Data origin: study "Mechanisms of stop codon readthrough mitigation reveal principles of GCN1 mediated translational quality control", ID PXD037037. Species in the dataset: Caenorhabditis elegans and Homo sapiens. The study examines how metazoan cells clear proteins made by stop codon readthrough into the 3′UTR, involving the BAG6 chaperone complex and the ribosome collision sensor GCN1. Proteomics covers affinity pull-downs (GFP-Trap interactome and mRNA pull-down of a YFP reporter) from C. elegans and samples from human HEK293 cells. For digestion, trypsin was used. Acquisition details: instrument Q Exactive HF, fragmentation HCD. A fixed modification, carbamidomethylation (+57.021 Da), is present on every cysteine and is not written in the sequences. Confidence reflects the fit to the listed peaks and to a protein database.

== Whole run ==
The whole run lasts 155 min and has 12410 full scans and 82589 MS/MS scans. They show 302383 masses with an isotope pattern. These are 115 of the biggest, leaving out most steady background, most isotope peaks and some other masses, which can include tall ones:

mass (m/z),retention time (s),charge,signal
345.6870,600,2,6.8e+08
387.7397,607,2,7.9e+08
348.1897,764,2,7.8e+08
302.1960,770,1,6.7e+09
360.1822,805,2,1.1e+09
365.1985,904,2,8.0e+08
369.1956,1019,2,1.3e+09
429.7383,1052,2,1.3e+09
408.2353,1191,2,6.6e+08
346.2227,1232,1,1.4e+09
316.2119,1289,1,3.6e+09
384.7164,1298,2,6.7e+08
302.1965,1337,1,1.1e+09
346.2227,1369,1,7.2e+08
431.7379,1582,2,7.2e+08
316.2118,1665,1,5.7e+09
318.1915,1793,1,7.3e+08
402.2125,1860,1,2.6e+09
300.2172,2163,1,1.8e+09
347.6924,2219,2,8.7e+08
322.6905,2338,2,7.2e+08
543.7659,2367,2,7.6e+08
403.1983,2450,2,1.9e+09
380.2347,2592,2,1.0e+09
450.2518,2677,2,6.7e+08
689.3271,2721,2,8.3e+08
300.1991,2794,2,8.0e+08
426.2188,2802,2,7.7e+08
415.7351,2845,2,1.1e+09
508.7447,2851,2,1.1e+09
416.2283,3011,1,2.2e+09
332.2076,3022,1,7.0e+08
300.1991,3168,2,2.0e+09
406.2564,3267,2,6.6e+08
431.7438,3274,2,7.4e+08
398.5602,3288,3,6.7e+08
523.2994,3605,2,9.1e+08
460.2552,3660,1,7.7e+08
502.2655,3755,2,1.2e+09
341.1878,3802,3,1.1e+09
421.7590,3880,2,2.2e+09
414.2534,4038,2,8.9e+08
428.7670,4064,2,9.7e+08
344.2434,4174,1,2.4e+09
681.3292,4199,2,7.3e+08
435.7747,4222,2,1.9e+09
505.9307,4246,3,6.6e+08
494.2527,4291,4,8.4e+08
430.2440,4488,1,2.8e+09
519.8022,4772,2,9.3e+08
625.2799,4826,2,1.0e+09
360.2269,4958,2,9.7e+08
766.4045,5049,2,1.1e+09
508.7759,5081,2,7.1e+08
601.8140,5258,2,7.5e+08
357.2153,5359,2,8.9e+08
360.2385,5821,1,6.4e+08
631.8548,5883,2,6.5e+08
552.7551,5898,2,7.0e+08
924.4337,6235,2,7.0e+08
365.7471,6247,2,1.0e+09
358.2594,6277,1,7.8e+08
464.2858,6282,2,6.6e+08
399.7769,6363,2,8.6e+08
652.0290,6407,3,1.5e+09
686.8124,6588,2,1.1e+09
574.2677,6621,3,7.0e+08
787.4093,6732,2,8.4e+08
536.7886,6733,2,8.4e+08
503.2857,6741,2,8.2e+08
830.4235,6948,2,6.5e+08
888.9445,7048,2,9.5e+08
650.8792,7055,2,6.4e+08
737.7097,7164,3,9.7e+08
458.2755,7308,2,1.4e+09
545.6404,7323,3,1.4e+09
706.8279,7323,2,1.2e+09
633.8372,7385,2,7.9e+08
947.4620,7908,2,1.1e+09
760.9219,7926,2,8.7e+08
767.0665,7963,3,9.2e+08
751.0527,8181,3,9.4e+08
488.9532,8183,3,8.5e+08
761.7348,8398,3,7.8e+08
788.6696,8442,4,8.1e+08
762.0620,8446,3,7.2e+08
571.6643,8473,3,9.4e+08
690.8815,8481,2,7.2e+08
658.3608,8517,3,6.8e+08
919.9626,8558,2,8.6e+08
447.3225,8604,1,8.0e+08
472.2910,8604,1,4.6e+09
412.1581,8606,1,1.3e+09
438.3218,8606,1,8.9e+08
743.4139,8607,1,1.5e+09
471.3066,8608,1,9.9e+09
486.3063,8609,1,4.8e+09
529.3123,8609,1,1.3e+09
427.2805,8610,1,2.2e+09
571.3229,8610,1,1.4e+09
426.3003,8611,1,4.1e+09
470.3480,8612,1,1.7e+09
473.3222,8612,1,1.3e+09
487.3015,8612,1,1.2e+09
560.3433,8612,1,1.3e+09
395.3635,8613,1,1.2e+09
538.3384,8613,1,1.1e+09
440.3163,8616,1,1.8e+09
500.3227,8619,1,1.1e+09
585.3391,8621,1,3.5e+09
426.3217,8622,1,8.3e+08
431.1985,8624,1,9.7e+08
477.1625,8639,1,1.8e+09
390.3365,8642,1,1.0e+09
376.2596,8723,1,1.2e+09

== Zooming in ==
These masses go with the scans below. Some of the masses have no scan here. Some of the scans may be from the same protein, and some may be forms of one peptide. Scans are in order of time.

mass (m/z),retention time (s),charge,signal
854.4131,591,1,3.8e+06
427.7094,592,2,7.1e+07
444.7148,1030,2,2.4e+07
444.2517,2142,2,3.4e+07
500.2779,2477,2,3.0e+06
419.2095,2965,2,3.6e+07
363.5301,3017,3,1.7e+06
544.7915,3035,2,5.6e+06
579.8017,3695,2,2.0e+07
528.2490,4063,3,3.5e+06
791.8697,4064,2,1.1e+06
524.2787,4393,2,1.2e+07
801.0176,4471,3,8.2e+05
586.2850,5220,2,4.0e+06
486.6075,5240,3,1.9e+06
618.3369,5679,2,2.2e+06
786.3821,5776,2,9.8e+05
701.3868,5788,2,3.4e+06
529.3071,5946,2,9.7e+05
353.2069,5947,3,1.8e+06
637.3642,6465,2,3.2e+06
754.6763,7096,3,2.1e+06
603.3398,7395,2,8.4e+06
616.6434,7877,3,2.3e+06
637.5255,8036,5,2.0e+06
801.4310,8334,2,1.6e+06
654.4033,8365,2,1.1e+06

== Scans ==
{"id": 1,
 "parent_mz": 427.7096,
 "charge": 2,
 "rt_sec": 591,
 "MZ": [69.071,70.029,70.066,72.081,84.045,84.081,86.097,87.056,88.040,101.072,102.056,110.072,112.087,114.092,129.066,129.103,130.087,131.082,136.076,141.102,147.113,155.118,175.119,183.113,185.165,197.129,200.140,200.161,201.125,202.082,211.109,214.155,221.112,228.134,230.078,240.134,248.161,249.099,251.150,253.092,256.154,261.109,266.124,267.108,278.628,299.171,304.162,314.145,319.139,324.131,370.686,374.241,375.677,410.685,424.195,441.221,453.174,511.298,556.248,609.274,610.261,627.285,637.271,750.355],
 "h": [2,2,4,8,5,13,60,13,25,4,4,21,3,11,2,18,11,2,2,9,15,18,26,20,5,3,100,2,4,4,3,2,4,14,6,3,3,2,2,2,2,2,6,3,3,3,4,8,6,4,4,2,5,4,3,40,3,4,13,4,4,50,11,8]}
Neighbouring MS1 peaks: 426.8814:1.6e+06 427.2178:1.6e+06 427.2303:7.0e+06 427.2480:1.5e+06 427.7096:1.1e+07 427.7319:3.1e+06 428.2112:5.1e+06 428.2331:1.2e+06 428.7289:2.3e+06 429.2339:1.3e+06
Possible identities:
#1 NIADHER (0.99)
From: Gelsolin-like protein 1 (gsnl-1, Q21253)
Fragment ions: a2+ at 200.140 | immonium L/I at 86.097 | y5+ at 627.285 | y3+ at 441.221 | y1+ at 175.119 | immonium D at 88.040 | immonium H at 110.072 | b2+ at 228.134 | a1+ at 87.056 | y4+ at 556.248 | y5++ at 314.145 | immonium E-H2O at 84.045 | y6++ at 370.686 | y2+ at 304.162 | y5-H2O+ at 609.274 | y5-NH3+ at 610.261 | int. ADH at 324.131 | immonium E at 102.056 | int. ADHE at 453.174 | y4++ at 278.628 | immonium R-NH3 at 112.087 | int. HE at 267.108 | b2-NH3+ at 211.109 | b3+ at 299.171 | y3-NH3+ at 424.195 | int. HE-H2O at 249.099 | int. DH at 253.092

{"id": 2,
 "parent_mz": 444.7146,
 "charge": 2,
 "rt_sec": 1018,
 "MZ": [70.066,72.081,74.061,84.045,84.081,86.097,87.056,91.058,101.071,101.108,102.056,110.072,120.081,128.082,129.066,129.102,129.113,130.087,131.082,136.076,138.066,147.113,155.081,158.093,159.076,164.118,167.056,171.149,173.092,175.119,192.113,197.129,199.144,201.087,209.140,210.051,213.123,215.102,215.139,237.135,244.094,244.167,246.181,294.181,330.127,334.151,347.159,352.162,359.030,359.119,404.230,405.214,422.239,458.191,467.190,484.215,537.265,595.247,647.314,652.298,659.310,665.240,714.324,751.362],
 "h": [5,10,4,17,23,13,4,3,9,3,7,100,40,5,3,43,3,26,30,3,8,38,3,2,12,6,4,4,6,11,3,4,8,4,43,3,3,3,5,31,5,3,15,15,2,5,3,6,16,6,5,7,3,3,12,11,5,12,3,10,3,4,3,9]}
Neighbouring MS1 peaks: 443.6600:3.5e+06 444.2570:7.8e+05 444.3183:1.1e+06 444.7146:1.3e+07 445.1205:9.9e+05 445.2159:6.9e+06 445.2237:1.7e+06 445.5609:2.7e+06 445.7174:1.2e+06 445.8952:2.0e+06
Possible identities:
#1 HVDDQFK (0.99)
From: Gelsolin-like protein 1 (gsnl-1, Q21253)
Fragment ions: immonium H at 110.072 | y1-H2O+ at 129.102 | a2+ at 209.140 | immonium F at 120.081 | y1+ at 147.113 | b2+ at 237.135 | y1-NH3+ at 130.087 | immonium K-NH3 at 84.081 | immonium Q-NH3 at 84.045 | y2+ at 294.181 | b5+ at 595.247 | b4+ at 467.190 | y5+ at 652.298 | immonium V at 72.081 | y6+ at 751.362 | immonium Q at 101.071 | y3-NH3+ at 405.214 | int. DDQ at 359.119 | b3+ at 352.162 | y4+ at 537.265 | b3-H2O+ at 334.151 | y3-H2O+ at 404.230 | int. DQ at 244.094 | int. VD at 215.102 | immonium K at 101.108 | y3+ at 422.239 | int. VDDQ at 458.191 | int. VDD at 330.127

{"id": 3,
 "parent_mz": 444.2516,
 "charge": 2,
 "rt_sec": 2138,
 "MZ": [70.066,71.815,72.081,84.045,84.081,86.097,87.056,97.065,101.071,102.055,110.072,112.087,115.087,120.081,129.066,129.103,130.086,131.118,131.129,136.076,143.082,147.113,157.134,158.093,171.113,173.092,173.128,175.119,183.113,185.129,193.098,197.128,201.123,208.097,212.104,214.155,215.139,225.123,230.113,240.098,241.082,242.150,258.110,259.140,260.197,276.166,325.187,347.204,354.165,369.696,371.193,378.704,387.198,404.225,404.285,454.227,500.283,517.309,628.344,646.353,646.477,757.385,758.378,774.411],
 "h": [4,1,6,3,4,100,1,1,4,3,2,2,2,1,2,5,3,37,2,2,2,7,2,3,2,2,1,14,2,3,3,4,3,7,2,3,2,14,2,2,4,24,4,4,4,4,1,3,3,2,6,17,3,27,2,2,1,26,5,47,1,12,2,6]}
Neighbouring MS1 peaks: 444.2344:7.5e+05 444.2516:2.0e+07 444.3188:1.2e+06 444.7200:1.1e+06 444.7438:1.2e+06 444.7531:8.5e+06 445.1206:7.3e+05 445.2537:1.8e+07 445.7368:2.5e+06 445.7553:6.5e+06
Possible identities:
#1 IQENQKK (0.70)
Fragment ions: immonium L/I at 86.097 | y5+ at 646.353 | y4+ at 517.309 | b2+ at 242.150 | y6-H2O++ at 378.704 | b2-NH3+ at 225.123 | y6-NH3+ at 757.385 | y1+ at 147.113 | b3+ at 371.193 | y6+ at 774.411 | y1-H2O+ at 129.103 | y5-H2O+ at 628.344 | immonium K-NH3 at 84.081 | int. QE at 258.110 | immonium Q at 101.071 | a2+ at 214.155 | immonium E at 102.055 | immonium E-H2O at 84.045 | y1-NH3+ at 130.086 | b3-NH3+ at 354.165 | int. QE-CO at 230.113 | int. QE-H2O at 240.098 | immonium N at 87.056 | y4-NH3+ at 500.283

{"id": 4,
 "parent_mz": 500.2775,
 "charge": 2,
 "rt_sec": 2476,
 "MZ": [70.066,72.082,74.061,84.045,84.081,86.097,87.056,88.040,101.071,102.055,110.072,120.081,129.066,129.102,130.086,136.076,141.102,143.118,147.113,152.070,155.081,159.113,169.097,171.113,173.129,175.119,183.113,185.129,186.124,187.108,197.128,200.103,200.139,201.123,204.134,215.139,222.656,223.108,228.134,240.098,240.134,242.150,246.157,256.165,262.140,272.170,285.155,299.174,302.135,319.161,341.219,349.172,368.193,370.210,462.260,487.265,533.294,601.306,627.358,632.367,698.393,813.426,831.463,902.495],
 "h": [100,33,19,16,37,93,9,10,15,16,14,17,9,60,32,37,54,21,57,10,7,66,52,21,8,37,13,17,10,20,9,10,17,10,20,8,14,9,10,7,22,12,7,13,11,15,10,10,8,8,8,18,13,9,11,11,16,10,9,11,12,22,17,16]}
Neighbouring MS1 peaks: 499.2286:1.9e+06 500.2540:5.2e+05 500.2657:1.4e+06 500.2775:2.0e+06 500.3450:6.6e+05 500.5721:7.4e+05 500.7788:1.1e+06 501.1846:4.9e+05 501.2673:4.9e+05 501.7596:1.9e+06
Possible identities:
#1 PAAQVALSDK (0.99)
From: Protein sax-3 (sax-3, G5EBF1)
Fragment ions: immonium P at 70.066 | immonium L/I at 86.097 | y1-H2O+ at 129.102 | y1+ at 147.113 | a2+ at 141.102 | b2+ at 169.097 | immonium K-NH3 at 84.081 | immonium V at 72.082 | y1-NH3+ at 130.086 | b3+ at 240.134 | int. VA at 171.113 | int. VA-CO at 143.118 | y3+ at 349.172 | int. QV-CO at 200.139 | y8+ at 831.463 | int. AL at 185.129 | immonium Q-NH3 at 84.045 | y5+ at 533.294 | y9+ at 902.495 | immonium Q at 101.071 | b4+ at 368.193 | int. LS-H2O at 183.113 | y4+ at 462.260 | y2+ at 262.140 | y6+ at 632.367 | immonium D at 88.040 | int. AQV at 299.174 | int. QV at 228.134 | int. AQ at 200.103 | int. LS at 201.123 | int. AAQV at 370.210 | int. LS-CO at 173.129

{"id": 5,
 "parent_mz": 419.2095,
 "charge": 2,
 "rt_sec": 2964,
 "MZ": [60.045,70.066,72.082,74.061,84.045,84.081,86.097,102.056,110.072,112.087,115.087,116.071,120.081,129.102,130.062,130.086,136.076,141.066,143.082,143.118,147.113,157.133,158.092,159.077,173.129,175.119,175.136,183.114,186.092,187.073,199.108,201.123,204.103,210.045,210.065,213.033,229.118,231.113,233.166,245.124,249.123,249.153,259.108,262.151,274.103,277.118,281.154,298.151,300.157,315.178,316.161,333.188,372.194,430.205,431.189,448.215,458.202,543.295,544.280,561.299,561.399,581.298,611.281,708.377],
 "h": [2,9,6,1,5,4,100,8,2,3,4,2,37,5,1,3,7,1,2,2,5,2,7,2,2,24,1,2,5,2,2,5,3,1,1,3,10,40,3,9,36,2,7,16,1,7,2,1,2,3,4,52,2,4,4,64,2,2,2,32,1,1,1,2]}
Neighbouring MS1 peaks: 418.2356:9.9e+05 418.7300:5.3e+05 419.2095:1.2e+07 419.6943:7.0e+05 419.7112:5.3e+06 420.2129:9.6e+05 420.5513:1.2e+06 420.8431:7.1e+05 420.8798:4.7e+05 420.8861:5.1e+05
Possible identities:
#1 EFLDASR (0.50)
#2 EFIDASR (0.45)
I/L variants: identical fragment masses.
From: Catenin alpha-1 (CTNNA1, P35221, Homo sapiens) (or a close relative)
Fragment ions under the best match: immonium L/I at 86.097 | y4+ at 448.215 | y3+ at 333.188 | immonium F at 120.081 | a2+ at 249.123 | y5+ at 561.299 | y1+ at 175.119 | y2+ at 262.151 | int. LD at 229.118 | y2-NH3+ at 245.124 | a1+ at 102.056 | y1-NH3+ at 158.092 | b2-H2O+ at 259.108 | b2+ at 277.118 | int. LD-CO at 201.123 | immonium E-H2O at 84.045 | y4-H2O+ at 430.205 | y4-NH3+ at 431.189 | y3-NH3+ at 316.161 | immonium R-NH3 at 112.087 | y3-H2O+ at 315.178 | int. AS at 159.077 | y5++ at 281.154 | b3-H2O+ at 372.194 | int. LDA at 300.157 | int. DA at 187.073 | immonium S at 60.045 | int. AS-H2O at 141.066 | int. DAS at 274.103

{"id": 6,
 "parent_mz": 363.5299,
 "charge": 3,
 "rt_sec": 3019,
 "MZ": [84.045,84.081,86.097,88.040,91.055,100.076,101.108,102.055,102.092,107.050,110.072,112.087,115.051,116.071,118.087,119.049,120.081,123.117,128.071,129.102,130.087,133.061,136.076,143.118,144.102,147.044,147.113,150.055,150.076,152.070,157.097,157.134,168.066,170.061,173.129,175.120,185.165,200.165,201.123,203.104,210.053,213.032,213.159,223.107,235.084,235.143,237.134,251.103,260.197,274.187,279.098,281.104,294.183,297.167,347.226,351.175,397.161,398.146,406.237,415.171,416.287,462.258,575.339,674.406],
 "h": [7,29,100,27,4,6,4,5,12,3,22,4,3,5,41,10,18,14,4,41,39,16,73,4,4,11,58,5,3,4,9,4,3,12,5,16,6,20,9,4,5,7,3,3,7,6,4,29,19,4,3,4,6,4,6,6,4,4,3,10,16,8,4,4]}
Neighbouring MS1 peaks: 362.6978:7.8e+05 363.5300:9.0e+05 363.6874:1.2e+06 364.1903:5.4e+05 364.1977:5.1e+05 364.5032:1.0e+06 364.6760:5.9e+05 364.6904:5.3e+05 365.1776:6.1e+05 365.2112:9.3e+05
Possible identities:
#1 YNHVIDSLK (0.99)
From: ACid Phosphatase family (acp-5, Q19390)
Fragment ions: immonium L/I at 86.097 | immonium Y at 136.076 | y1+ at 147.113 | y1-H2O+ at 129.102 | y1-NH3+ at 130.087 | immonium K-NH3 at 84.081 | immonium D at 88.040 | immonium H at 110.072 | y2+ at 260.197 | b3+ at 415.171 | int. SL at 201.123 | y4+ at 462.258 | int. VI-CO at 185.165 | y3+ at 347.226 | int. NHV at 351.175 | int. SL-CO at 173.129 | b3-NH3+ at 398.146 | immonium K at 101.108 | y5+ at 575.339 | int. HV at 237.134 | b3-H2O+ at 397.161 | y6+ at 674.406 | y7++ at 406.237 | int. VI at 213.159

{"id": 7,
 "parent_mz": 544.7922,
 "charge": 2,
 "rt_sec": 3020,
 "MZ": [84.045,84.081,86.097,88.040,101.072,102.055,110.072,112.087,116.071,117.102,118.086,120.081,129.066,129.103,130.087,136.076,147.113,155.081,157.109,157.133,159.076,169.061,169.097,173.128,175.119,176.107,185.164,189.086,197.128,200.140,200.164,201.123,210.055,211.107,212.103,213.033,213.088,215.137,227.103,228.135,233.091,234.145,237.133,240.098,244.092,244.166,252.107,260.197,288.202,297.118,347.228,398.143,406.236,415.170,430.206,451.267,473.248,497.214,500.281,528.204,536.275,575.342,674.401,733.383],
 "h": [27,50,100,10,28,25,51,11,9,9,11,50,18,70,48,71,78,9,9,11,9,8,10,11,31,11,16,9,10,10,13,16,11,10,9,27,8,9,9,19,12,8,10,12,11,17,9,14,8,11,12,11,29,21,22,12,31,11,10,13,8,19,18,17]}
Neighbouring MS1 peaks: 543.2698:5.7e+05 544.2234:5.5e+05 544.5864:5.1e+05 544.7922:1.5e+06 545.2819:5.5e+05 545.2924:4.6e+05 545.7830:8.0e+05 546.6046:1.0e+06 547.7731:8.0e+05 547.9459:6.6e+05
Same neutral mass as scan 6, in a different charge state and at about the same time. The peaks in common include scan 6's b3+, y1+, y2+, y3+, y5+, y6+ and y7++.
Possible identities:
#1 YNHVIDSLK (0.99)
From: ACid Phosphatase family (acp-5, Q19390)
Fragment ions: immonium L/I at 86.097 | y1+ at 147.113 | immonium Y at 136.076 | y1-H2O+ at 129.103 | immonium H at 110.072 | immonium K-NH3 at 84.081 | y1-NH3+ at 130.087 | y7++ at 406.236 | b3+ at 415.170 | y5+ at 575.342 | y6+ at 674.401 | y2+ at 260.197 | y3+ at 347.228 | b3-NH3+ at 398.143 | b4-NH3+ at 497.214 | immonium D at 88.040 | parent-NH3++ at 536.275

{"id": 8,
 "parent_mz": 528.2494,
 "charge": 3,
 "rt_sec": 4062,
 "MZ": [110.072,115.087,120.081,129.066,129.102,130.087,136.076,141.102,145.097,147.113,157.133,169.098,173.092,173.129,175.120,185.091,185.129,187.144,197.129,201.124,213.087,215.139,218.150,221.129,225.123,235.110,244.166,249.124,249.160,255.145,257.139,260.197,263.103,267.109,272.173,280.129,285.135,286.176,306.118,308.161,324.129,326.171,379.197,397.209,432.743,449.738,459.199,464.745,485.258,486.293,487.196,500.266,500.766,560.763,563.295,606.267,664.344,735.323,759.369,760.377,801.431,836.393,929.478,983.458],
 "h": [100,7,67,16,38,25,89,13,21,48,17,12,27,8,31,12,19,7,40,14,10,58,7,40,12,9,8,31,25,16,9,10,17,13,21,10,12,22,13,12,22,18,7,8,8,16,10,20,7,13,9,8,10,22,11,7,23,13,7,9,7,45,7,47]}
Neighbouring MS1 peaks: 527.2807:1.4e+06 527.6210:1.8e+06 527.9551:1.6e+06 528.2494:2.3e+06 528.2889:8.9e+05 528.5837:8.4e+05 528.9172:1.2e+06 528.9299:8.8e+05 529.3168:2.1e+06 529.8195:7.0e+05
Possible identities:
#1 IYGEHFGDTYQPR (0.99)
From: ACid Phosphatase family (acp-5, Q19390)
Fragment ions: immonium H at 110.072 | immonium Y at 136.076 | immonium F at 120.081 | y8+ at 983.458 | y7+ at 836.393 | y1+ at 175.120 | a2+ at 249.160 | y5+ at 664.344 | y9++ at 560.763 | int. GEH at 324.129 | y2+ at 272.173 | y2-NH3+ at 255.145 | int. GEH-H2O at 306.118 | y12++ at 735.323 | y4+ at 563.295 | int. YGEH at 487.196

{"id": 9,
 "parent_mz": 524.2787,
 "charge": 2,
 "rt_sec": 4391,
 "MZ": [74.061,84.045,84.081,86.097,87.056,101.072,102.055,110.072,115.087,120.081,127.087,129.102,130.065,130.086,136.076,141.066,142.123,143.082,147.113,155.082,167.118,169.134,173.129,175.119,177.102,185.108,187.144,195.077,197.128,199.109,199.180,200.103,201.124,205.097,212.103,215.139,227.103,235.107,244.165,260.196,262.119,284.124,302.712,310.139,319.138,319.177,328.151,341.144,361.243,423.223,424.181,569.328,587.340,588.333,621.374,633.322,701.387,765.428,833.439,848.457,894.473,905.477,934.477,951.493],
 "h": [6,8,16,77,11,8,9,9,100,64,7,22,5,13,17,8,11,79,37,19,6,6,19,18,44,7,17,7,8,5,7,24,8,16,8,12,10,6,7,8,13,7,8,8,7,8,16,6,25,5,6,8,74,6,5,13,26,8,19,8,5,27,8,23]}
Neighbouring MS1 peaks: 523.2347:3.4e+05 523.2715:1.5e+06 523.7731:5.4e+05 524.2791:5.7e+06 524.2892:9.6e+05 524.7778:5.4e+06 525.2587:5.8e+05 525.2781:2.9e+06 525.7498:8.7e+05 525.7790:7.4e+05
Possible identities:
#1 AAGFNPETLK (0.99)
From: Selenoprotein F (CELE_Y76B12C.3, Q9N4C6)
Fragment ions: a2+ at 115.087 | b2+ at 143.082 | immonium L/I at 86.097 | y5+ at 587.340 | immonium F at 120.081 | int. GF-CO at 177.102 | y1+ at 147.113 | y8+ at 905.477 | y6+ at 701.387 | y3+ at 361.243 | b3+ at 200.103 | y1-H2O+ at 129.102 | int. TL-CO at 187.144 | immonium K-NH3 at 84.081 | int. PET at 328.151 | int. GF at 205.097 | int. FN at 262.119 | y1-NH3+ at 130.086 | int. TL at 215.139 | immonium N at 87.056 | int. PE at 227.103 | immonium E at 102.055 | int. PET-H2O at 310.139 | immonium E-H2O at 84.045 | y5-H2O+ at 569.328 | int. NP at 212.103 | int. TL-H2O at 197.128 | y7+ at 848.457 | y2+ at 260.196 | int. GFN at 319.138 | immonium T at 74.061 | int. NPE at 341.144 | int. PE-CO at 199.109

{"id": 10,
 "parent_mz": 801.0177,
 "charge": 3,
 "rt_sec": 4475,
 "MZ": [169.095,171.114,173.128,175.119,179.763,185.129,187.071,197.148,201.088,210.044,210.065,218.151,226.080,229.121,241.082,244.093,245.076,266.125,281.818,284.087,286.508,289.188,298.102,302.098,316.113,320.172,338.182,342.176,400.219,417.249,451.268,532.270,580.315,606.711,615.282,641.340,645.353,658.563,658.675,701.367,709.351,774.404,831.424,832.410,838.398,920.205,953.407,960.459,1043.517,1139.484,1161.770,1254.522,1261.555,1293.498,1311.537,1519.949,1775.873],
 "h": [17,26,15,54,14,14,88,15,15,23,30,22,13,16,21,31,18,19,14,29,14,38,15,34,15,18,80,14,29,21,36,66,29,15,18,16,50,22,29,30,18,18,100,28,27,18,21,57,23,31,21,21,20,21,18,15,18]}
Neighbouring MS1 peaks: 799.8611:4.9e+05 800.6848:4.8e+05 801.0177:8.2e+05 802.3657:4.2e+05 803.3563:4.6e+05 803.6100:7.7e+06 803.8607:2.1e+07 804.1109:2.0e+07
Possible identities:
#1 SIHIEEEDGEDGEEGEIDQAAK selected as M+1 (0.99)
From: Ryanodine receptor (unc-68, A0A2C9C3E8)
Fragment ions: y8+ at 831.424 | int. GE at 187.071 | b3+ at 338.182 | y5+ at 532.270 | y9+ at 960.459 | y6+ at 645.353 | y3+ at 289.188 | b4+ at 451.268 | int. EDG at 302.098 | b10+ at 1139.484 | int. DQ at 244.093 | int. EDG-H2O at 284.087 | b5+ at 580.315 | y4-NH3+ at 400.219 | b7+ at 838.398 | y2+ at 218.151 | b8+ at 953.407 | y4+ at 417.249 | b11+ at 1254.522 | y12+ at 1261.555 | b6+ at 709.351 | y7+ at 774.404 | b3-H2O+ at 320.172 | b12+ at 1311.537 | int. ED at 245.076 | int. ID at 229.121 | a2+ at 173.128 | int. GEE at 316.113 | int. GEE-H2O at 298.102

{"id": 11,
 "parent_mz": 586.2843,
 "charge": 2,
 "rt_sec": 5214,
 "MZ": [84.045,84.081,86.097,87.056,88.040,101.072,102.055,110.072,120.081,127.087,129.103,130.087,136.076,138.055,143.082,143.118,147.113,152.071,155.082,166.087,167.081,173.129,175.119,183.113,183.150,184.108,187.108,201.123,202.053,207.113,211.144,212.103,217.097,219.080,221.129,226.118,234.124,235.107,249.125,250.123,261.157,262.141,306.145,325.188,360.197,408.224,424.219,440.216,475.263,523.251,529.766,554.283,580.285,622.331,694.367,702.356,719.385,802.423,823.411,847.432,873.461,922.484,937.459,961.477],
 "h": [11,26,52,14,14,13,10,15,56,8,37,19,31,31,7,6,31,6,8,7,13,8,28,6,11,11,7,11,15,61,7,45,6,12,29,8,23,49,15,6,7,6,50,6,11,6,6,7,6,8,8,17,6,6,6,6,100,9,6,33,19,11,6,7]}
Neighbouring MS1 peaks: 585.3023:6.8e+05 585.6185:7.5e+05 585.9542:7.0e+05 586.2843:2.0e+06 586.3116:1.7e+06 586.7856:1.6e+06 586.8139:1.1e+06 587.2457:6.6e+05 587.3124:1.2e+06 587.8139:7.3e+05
Possible identities:
#1 SFAM(ox)PFNSVR (0.99)
From: GRAM domain-containing protein (C18B2.4, Q18075)
Fragment ions: y6+ at 719.385 | a2+ at 207.113 | immonium F at 120.081 | b3+ at 306.145 | b2+ at 235.107 | y1+ at 175.119 | y8-CH4SO+ at 873.461 | parent-CH4SO++ at 554.283 | immonium N at 87.056 | y6++ at 360.197 | y7-CH4SO+ at 802.423 | y5+ at 622.331 | y4+ at 475.263 | y6-NH3+ at 702.356 | y8+ at 937.459 | b2-H2O+ at 217.097
Looks chimeric with: IPNPNIDFNK [z=2] - y1+ at 147.113 | b2+ at 211.144 | y2+ at 261.157 | b3+ at 325.188 | y3+ at 408.224 | y4+ at 523.251 | y7+ at 847.432 | y8+ at 961.477

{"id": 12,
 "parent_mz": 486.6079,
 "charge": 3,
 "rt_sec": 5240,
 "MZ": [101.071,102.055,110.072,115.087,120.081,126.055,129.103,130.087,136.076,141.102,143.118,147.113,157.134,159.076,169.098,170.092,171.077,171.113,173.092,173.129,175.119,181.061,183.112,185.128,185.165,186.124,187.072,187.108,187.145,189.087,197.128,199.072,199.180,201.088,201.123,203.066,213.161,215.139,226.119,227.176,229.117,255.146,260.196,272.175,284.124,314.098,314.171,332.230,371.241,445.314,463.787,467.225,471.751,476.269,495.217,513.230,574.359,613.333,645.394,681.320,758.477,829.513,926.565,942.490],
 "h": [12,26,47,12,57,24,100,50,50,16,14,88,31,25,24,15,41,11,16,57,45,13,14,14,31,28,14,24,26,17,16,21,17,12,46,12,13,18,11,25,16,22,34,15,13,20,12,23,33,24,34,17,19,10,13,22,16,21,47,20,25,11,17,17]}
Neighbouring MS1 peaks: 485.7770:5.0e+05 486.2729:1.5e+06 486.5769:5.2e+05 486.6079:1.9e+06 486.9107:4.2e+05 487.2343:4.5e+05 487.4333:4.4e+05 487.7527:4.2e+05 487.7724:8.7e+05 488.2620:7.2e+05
Possible identities:
#1 GGTSLDPALAEIGKK selected as M+1 (0.99)
From: Gelsolin-like protein 1 (gsnl-1, Q21253)
Fragment ions: y1-H2O+ at 129.103 | y1+ at 147.113 | y1-NH3+ at 130.087 | y6+ at 645.394 | y9++ at 463.787 | immonium E at 102.055 | y7+ at 758.477 | y4+ at 445.314 | y3+ at 332.230 | b6-H2O+ at 513.230 | b8-H2O+ at 681.320 | y9+ at 926.565 | y5+ at 574.359 | int. DPA at 284.124 | int. LAE at 314.171 | y8+ at 829.513

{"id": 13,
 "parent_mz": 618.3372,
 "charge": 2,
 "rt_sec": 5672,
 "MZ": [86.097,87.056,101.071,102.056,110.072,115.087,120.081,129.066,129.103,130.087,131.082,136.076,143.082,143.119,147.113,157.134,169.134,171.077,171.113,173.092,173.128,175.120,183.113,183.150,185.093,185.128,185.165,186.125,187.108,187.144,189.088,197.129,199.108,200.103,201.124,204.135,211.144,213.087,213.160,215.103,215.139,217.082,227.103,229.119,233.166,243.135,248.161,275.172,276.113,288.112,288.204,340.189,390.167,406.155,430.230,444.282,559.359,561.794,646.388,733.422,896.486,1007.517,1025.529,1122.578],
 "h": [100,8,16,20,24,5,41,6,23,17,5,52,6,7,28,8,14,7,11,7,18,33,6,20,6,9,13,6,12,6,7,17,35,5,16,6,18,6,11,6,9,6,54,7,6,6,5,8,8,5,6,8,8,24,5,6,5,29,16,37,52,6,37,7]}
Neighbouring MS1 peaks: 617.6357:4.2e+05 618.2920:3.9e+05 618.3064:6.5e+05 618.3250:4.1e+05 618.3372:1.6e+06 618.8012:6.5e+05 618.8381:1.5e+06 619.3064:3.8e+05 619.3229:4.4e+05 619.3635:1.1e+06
Possible identities:
#1 LPEYSSSAILR (0.99)
From: E3 ubiquitin-protein ligase hecd-1 (hecd-1, V6CLA2)
Fragment ions: immonium L/I at 86.097 | int. PE at 227.103 | y8+ at 896.486 | immonium Y at 136.076 | y9+ at 1025.529 | y7+ at 733.422 | int. PE-CO at 199.108 | y1+ at 175.120 | y10++ at 561.794 | immonium E at 102.056 | a2+ at 183.150 | b2+ at 211.144 | y6+ at 646.388 | int. AI at 185.128 | b3+ at 340.189 | int. AI-CO at 157.134 | int. PEY at 390.167 | y10+ at 1122.578 | y2+ at 288.204 | y9-H2O+ at 1007.517 | y5+ at 559.359

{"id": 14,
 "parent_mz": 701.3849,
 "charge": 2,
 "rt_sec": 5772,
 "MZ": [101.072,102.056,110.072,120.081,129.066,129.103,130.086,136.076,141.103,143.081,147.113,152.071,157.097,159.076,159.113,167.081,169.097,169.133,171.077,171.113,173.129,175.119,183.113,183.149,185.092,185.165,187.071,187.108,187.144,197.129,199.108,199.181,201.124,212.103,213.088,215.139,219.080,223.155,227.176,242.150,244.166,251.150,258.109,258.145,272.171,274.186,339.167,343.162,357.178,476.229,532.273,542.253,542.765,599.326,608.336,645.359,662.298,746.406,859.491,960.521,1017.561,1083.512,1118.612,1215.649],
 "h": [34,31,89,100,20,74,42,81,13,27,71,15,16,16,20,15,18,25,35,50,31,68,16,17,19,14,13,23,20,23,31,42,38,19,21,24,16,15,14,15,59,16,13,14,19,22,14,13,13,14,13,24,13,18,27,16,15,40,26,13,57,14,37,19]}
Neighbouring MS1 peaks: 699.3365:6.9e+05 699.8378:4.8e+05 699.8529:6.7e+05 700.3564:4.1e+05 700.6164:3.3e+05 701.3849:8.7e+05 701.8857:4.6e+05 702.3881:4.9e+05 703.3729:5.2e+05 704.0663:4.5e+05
Possible identities:
#1 VSPTGTLTIEEVR (0.99)
From: Protein sax-3 (sax-3, G5EBF1)
Fragment ions: y1+ at 175.119 | y9+ at 1017.561 | y6+ at 746.406 | y10+ at 1118.612 | immonium E at 102.056 | y11++ at 608.336 | y7+ at 859.491 | b2+ at 187.108 | y2+ at 274.186 | a2+ at 159.113 | y11+ at 1215.649 | y11-H2O++ at 599.326 | b2-H2O+ at 169.097 | y5+ at 645.359 | int. SPTG at 343.162 | y4+ at 532.273 | int. PTGT at 357.178

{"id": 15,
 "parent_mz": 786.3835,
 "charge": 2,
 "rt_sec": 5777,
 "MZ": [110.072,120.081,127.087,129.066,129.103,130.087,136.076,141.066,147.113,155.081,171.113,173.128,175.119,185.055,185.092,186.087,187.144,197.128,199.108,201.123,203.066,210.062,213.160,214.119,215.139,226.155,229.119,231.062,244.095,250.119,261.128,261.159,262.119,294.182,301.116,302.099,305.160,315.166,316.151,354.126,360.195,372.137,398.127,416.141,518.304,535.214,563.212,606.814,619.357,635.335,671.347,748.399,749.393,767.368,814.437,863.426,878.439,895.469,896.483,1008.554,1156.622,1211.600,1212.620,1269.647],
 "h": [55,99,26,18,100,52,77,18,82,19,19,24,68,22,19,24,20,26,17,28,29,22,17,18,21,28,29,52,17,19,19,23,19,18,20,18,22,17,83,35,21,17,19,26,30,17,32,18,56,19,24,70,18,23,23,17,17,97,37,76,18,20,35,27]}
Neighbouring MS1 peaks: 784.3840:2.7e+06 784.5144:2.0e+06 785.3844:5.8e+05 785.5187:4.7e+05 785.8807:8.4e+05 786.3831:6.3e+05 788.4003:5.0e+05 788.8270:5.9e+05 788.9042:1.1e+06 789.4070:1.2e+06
Possible identities:
#1 DDAGGFLFETGTGRK selected as M+1 (0.99)
From: E3 ubiquitin-protein ligase hecd-1 (hecd-1, V6CLA2)
Fragment ions: y1-H2O+ at 129.103 | immonium F at 120.081 | y8+ at 895.469 | y1+ at 147.113 | y9+ at 1008.554 | y7+ at 748.399 | y6+ at 619.357 | y1-NH3+ at 130.087 | b2+ at 231.062 | y11+ at 1212.620 | b6+ at 563.212 | y5+ at 518.304 | a2+ at 203.066 | y12+ at 1269.647 | b5+ at 416.141 | int. AGG at 186.087 | int. FL at 261.159 | int. DAGG at 301.116 | y12++ at 635.335 | int. GGF at 262.119 | b5-H2O+ at 398.127 | int. AG at 129.066 | b3+ at 302.099 | y11++ at 606.814 | a6+ at 535.214 | int. DAG at 244.095 | y8-NH3+ at 878.439

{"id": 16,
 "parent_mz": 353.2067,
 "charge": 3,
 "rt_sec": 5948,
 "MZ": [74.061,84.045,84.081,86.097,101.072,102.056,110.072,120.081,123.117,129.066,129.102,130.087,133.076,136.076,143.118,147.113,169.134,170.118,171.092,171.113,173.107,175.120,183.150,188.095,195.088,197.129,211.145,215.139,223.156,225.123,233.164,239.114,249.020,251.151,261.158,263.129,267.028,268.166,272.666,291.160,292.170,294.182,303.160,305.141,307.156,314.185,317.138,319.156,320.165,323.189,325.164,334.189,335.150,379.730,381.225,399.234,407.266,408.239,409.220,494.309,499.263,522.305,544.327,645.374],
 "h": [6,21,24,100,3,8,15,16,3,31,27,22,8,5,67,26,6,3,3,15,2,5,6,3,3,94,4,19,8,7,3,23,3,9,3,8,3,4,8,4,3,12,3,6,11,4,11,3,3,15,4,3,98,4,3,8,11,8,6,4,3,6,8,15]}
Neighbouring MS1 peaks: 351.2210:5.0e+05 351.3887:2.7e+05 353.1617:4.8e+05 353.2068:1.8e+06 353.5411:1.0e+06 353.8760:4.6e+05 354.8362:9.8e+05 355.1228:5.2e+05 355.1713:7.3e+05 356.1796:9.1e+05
Possible identities:
#1 EIGLTHIFK (0.99)
From: BTB domain-containing protein (bath-9, Q9TYJ0)
Fragment ions: immonium L/I at 86.097 | y1-H2O+ at 129.102 | y1+ at 147.113 | immonium K-NH3 at 84.081 | y1-NH3+ at 130.087 | immonium E-H2O at 84.045 | a2+ at 215.139 | immonium F at 120.081 | y5++ at 323.189 | y5+ at 645.374 | immonium H at 110.072 | y2+ at 294.182 | y3+ at 407.266 | y7++ at 408.239 | y4+ at 544.327 | a1+ at 102.056 | y4++ at 272.666 | y7-H2O++ at 399.234 | b2-H2O+ at 225.123 | y1++ at 74.061 | int. GLTH at 409.220 | y6++ at 379.730 | y5-H2O++ at 314.185 | int. THIF at 499.263

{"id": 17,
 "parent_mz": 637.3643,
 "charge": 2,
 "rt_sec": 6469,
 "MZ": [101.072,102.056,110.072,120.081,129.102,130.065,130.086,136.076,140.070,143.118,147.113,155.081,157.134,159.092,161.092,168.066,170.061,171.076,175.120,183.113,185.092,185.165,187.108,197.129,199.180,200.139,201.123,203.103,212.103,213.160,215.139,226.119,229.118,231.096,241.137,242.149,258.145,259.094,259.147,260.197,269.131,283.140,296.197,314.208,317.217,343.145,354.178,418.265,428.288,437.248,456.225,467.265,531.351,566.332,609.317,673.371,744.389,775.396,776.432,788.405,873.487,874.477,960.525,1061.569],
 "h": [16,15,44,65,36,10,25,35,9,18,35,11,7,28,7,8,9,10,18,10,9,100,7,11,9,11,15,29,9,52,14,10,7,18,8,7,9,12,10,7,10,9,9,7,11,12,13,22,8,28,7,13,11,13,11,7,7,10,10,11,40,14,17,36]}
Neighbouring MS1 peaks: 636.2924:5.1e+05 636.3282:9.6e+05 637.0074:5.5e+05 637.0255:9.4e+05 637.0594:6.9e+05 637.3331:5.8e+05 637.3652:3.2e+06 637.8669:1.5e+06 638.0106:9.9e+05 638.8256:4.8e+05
Possible identities:
#1 VLTSPNMITGLK (0.99)
From: E3 ubiquitin-protein ligase hecd-1 (hecd-1, V6CLA2)
Fragment ions: a2+ at 185.165 | b2+ at 213.160 | y8+ at 873.487 | y1-H2O+ at 129.102 | y10+ at 1061.569 | y1+ at 147.113 | y8++ at 437.248 | y1-NH3+ at 130.086 | y4+ at 418.265 | y9+ at 960.525 | int. PNM at 343.145 | y5+ at 531.351 | y3+ at 317.217 | y7+ at 776.432 | b3-H2O+ at 296.197 | int. PNMI at 456.225 | b3+ at 314.208 | y2+ at 260.197

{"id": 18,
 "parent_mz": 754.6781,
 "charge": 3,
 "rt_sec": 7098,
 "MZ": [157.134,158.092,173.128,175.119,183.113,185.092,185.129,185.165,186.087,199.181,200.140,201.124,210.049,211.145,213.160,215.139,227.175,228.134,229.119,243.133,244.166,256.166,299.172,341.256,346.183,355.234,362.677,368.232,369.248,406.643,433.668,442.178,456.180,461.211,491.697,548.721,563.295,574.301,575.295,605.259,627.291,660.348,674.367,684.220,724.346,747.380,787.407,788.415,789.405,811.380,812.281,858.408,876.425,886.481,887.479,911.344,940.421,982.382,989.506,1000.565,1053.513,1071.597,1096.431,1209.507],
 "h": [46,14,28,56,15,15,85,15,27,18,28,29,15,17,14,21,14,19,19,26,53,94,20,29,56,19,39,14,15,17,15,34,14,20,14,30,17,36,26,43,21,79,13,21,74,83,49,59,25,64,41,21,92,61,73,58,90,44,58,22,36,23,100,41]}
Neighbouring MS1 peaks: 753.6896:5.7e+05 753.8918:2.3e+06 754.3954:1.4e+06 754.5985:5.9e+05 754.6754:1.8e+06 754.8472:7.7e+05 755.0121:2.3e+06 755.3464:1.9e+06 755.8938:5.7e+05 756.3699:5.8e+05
Possible identities:
#1 SDDDHNQVANILESPSAFM(ox)R (0.99)
From: E3 ubiquitin-protein ligase hecd-1 (hecd-1, V6CLA2)
Fragment ions: b10+ at 1096.431 | y8-CH4SO+ at 876.425 | y8+ at 940.421 | y7-CH4SO+ at 747.380 | y6-CH4SO+ at 660.348 | y6+ at 724.346 | y7+ at 811.380 | y9-CH4SO+ at 989.506 | b8+ at 911.344 | y1+ at 175.119 | b9+ at 982.382 | b11++ at 605.259 | b11+ at 1209.507 | b7+ at 812.281 | y6++ at 362.677 | y9+ at 1053.513 | b10++ at 548.721 | y10-NH3++ at 575.295 | y5+ at 627.291 | b6+ at 684.220 | int. QVA at 299.172 | y5-CH4SO+ at 563.295 | b7++ at 406.643 | b9++ at 491.697 | y1-NH3+ at 158.092 | b8++ at 456.180

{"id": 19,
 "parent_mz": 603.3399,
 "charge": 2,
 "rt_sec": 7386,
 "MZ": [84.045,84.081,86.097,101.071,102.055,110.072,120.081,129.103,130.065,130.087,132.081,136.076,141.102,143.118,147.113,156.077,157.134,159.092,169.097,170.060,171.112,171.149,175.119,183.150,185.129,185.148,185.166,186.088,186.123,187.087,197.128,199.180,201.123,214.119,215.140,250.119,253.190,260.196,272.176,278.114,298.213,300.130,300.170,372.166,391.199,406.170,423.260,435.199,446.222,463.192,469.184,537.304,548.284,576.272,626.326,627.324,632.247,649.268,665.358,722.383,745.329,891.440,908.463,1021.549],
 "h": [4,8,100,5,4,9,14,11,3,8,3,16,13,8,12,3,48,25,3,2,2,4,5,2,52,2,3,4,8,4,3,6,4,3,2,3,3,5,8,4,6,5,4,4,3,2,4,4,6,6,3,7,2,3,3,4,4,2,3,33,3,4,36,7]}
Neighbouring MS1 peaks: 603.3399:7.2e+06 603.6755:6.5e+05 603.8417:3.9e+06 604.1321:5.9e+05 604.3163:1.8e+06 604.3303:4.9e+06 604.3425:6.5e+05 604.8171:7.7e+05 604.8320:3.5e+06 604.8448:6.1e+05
Possible identities:
#1 ALIWGQNYLK (0.99)
From: Gelsolin-like protein 1 (gsnl-1, Q21253)
Fragment ions: immonium L/I at 86.097 | b2+ at 185.129 | a2+ at 157.134 | y7+ at 908.463 | y6+ at 722.383 | immonium W at 159.092 | immonium Y at 136.076 | y1+ at 147.113 | y1-H2O+ at 129.103 | int. IW-CO at 272.176 | immonium K-NH3 at 84.081 | y1-NH3+ at 130.087 | y4+ at 537.304 | y8+ at 1021.549 | int. GQNY at 463.192 | b3+ at 298.213 | y7-NH3++ at 446.222 | int. GQN at 300.130 | y2+ at 260.196 | immonium Q at 101.071 | y3+ at 423.260 | int. IW at 300.170 | int. GQ at 186.088 | immonium Q-NH3 at 84.045 | int. WGQ at 372.166 | int. NY at 278.114 | y7-NH3+ at 891.440 | y5+ at 665.358 | int. NY-CO at 250.119 | int. NYL at 391.199 | int. QNY at 406.170

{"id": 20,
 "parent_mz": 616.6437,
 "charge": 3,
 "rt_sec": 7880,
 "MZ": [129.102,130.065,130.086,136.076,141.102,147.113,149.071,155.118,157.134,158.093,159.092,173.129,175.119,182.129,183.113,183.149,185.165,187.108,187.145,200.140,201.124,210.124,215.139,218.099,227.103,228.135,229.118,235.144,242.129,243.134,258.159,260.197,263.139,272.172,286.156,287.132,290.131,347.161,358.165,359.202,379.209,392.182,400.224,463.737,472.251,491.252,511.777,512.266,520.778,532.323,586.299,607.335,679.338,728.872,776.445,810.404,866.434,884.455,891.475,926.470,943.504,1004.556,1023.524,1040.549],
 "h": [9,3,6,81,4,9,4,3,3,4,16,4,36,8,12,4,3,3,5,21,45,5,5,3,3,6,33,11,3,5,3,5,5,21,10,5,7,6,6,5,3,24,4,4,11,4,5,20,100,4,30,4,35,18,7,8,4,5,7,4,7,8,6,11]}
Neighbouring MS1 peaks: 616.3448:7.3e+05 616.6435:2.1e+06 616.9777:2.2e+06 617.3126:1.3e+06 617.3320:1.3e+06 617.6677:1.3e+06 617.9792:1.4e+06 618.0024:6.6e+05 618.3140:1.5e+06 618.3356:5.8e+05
Possible identities:
#1 DLYVWMPPESGRLER (0.99)
From: Gelsolin-like protein 1 (gsnl-1, Q21253)
Fragment ions: y9++ at 520.778 | immonium Y at 136.076 | a2+ at 201.124 | y1+ at 175.119 | y11++ at 679.338 | b2+ at 229.118 | y10++ at 586.299 | b3+ at 392.182 | y9-NH3++ at 512.266 | y12++ at 728.872 | immonium W at 159.092 | y9+ at 1040.549 | int. YV-CO at 235.144 | y8++ at 472.251 | int. VW at 286.156 | y13++ at 810.404 | y8+ at 943.504 | y9-NH3+ at 1023.524 | y2-NH3+ at 287.132 | int. YV at 263.139 | int. LE at 243.134 | y9-H2O++ at 511.777 | y6++ at 359.202 | int. LE-CO at 215.139 | y8-NH3+ at 926.470 | y3-NH3+ at 400.224 | y8-NH3++ at 463.737 | y1-NH3+ at 158.093 | b4+ at 491.252 | int. VW-CO at 258.159 | int. PE at 227.103

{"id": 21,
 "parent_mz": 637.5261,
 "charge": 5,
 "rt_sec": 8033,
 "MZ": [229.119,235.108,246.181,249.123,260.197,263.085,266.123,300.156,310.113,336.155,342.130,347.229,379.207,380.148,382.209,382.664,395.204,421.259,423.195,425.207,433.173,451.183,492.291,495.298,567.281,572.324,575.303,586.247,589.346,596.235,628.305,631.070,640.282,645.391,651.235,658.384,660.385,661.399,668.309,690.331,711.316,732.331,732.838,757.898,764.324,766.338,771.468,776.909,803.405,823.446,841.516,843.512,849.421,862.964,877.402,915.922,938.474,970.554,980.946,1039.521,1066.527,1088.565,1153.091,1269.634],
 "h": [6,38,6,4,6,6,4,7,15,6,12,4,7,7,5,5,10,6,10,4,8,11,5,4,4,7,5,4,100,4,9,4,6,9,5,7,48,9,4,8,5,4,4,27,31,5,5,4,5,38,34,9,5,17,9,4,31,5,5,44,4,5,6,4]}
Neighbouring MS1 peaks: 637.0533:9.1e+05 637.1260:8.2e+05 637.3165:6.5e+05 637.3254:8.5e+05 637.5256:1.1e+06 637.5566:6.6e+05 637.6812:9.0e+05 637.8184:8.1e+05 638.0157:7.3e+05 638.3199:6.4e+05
Possible identities:
#1 LDGHPEDIPNYGAHIAIEMHEPVGQLSIK selected as M+3 (0.90)
From: ACid Phosphatase family (acp-5, Q19390)
Fragment ions: y8+ at 841.516 | b7+ at 764.324 | b4+ at 423.195 | a4+ at 395.204 | b8+ at 877.402 | y6+ at 645.391 | b2+ at 229.119 | y8++ at 421.259 | y2+ at 260.197 | y9+ at 970.554 | b7++ at 382.664 | y3+ at 347.229

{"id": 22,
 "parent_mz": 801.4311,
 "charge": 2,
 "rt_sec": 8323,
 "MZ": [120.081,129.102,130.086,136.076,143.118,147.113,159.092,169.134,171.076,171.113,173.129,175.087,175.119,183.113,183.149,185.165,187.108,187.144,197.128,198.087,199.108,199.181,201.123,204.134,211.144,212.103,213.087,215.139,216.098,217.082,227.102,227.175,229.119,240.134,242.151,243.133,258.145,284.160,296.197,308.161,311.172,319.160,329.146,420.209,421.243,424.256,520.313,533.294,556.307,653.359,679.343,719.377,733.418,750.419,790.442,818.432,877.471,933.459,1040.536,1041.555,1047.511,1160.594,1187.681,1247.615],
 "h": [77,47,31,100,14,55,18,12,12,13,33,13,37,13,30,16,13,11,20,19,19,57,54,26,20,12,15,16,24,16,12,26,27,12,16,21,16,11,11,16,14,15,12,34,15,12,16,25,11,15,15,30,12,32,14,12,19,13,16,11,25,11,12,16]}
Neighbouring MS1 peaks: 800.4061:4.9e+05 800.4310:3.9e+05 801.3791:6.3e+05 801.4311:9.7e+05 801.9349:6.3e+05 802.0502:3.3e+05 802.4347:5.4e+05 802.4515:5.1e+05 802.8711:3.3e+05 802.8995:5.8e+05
Possible identities:
#1 LLQSINDVWLTDGK (0.99)
From: Uncharacterized protein B0361.3 (B0361.3, Q7JPQ6)
Fragment ions: a2+ at 199.181 | y1+ at 147.113 | y1-H2O+ at 129.102 | y4+ at 420.209 | y1-NH3+ at 130.086 | y6+ at 719.377 | y2+ at 204.134 | b2+ at 227.175 | y9+ at 1047.511 | y5+ at 533.294 | immonium W at 159.092 | y11+ at 1247.615 | y12-H2O++ at 679.343 | y3+ at 319.160 | y2-NH3+ at 187.108 | y8+ at 933.459 | b4-H2O+ at 424.256 | int. NDV at 329.146 | y7+ at 818.432 | y10+ at 1160.594

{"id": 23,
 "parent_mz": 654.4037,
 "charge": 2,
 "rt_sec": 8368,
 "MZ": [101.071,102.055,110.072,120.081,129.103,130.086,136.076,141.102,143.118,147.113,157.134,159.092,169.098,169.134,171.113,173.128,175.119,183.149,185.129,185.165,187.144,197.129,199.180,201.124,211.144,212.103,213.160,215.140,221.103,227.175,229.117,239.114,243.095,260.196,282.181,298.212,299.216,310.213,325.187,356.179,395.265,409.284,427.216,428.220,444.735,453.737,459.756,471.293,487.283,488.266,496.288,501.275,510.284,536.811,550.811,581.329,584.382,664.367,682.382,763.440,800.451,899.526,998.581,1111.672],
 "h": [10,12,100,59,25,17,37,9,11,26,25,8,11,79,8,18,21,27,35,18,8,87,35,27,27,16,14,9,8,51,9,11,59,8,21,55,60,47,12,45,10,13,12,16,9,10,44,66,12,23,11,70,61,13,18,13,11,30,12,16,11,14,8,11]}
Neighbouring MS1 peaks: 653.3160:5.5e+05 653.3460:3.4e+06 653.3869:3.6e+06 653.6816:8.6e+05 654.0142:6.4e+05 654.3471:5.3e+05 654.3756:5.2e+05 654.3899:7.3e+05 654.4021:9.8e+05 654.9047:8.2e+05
Possible identities:
#1 PVLVVTDIPNLK (0.99)
From: Nuclear hormone receptor family member nhr-154 (nhr-154, O01931)
Fragment ions: b2+ at 197.129 | a2+ at 169.134 | y4+ at 471.293 | b3+ at 310.213 | y1+ at 147.113 | y1-H2O+ at 129.103 | y1-NH3+ at 130.086 | y8+ at 899.526 | b4+ at 409.284 | int. IPN at 325.187 | y6-NH3+ at 682.382 | int. TDIP at 427.216 | y5+ at 584.382 | y10+ at 1111.672 | y7+ at 800.451 | y9+ at 998.581 | y2+ at 260.196

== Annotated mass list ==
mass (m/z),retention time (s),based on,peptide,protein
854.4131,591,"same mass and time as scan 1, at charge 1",NIADHER,gsnl-1
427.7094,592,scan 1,NIADHER,gsnl-1
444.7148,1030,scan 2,HVDDQFK,gsnl-1
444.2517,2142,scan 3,IQENQKK (uncertain),-
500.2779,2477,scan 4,PAAQVALSDK,sax-3
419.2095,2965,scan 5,EFLDASR (I or L uncertain),CTNNA1 (or a close relative)
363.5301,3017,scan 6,YNHVIDSLK,acp-5
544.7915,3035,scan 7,YNHVIDSLK,acp-5
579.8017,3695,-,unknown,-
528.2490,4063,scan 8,IYGEHFGDTYQPR,acp-5
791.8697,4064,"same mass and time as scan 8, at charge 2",IYGEHFGDTYQPR,acp-5
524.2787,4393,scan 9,AAGFNPETLK,Selenoprotein F (Q9N4C6)
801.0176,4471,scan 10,SIHIEEEDGEDGEEGEIDQAAK selected as M+1,unc-68
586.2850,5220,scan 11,SFAM(ox)PFNSVR,C18B2.4
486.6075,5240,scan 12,GGTSLDPALAEIGKK selected as M+1,gsnl-1
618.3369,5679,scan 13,LPEYSSSAILR,hecd-1
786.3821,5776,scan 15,DDAGGFLFETGTGRK selected as M+1,hecd-1
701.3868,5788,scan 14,VSPTGTLTIEEVR,sax-3
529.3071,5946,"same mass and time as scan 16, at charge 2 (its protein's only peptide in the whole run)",EIGLTHIFK,bath-9 (rests on one peptide)
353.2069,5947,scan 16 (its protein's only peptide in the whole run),EIGLTHIFK,bath-9 (rests on one peptide)
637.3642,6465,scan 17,VLTSPNMITGLK,hecd-1
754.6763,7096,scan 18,SDDDHNQVANILESPSAFM(ox)R,hecd-1
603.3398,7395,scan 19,ALIWGQNYLK,gsnl-1
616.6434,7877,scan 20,DLYVWMPPESGRLER,gsnl-1
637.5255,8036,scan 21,LDGHPEDIPNYGAHIAIEMHEPVGQLSIK selected as M+3,acp-5
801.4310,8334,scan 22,LLQSINDVWLTDGK,B0361.3
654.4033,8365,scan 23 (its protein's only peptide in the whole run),PVLVVTDIPNLK,nhr-154 (rests on one peptide)

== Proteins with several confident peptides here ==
- Scans 1, 2, 12, 19 and 20: 5 peptides of Gelsolin-like protein 1 (gsnl-1, Q21253). These scans cover residues 2-16, 125-131, 171-185, 194-200 and 310-319 of its 475 residues.
- Scans 4 and 14: 2 peptides of Protein sax-3 (sax-3, G5EBF1). These scans cover residues 372-384 and 628-637 of its 1273 residues.
- Scans 6, 7, 8 and 21: 3 peptides of ACid Phosphatase family (acp-5, Q19390). These scans cover residues 75-87, 192-200 and 284-312 of its 416 residues.
- Scans 13, 15, 17 and 18: 4 peptides of E3 ubiquitin-protein ligase hecd-1 (hecd-1, V6CLA2). These scans cover residues 279-290, 450-469, 903-917 and 2623-2633 of its 2648 residues.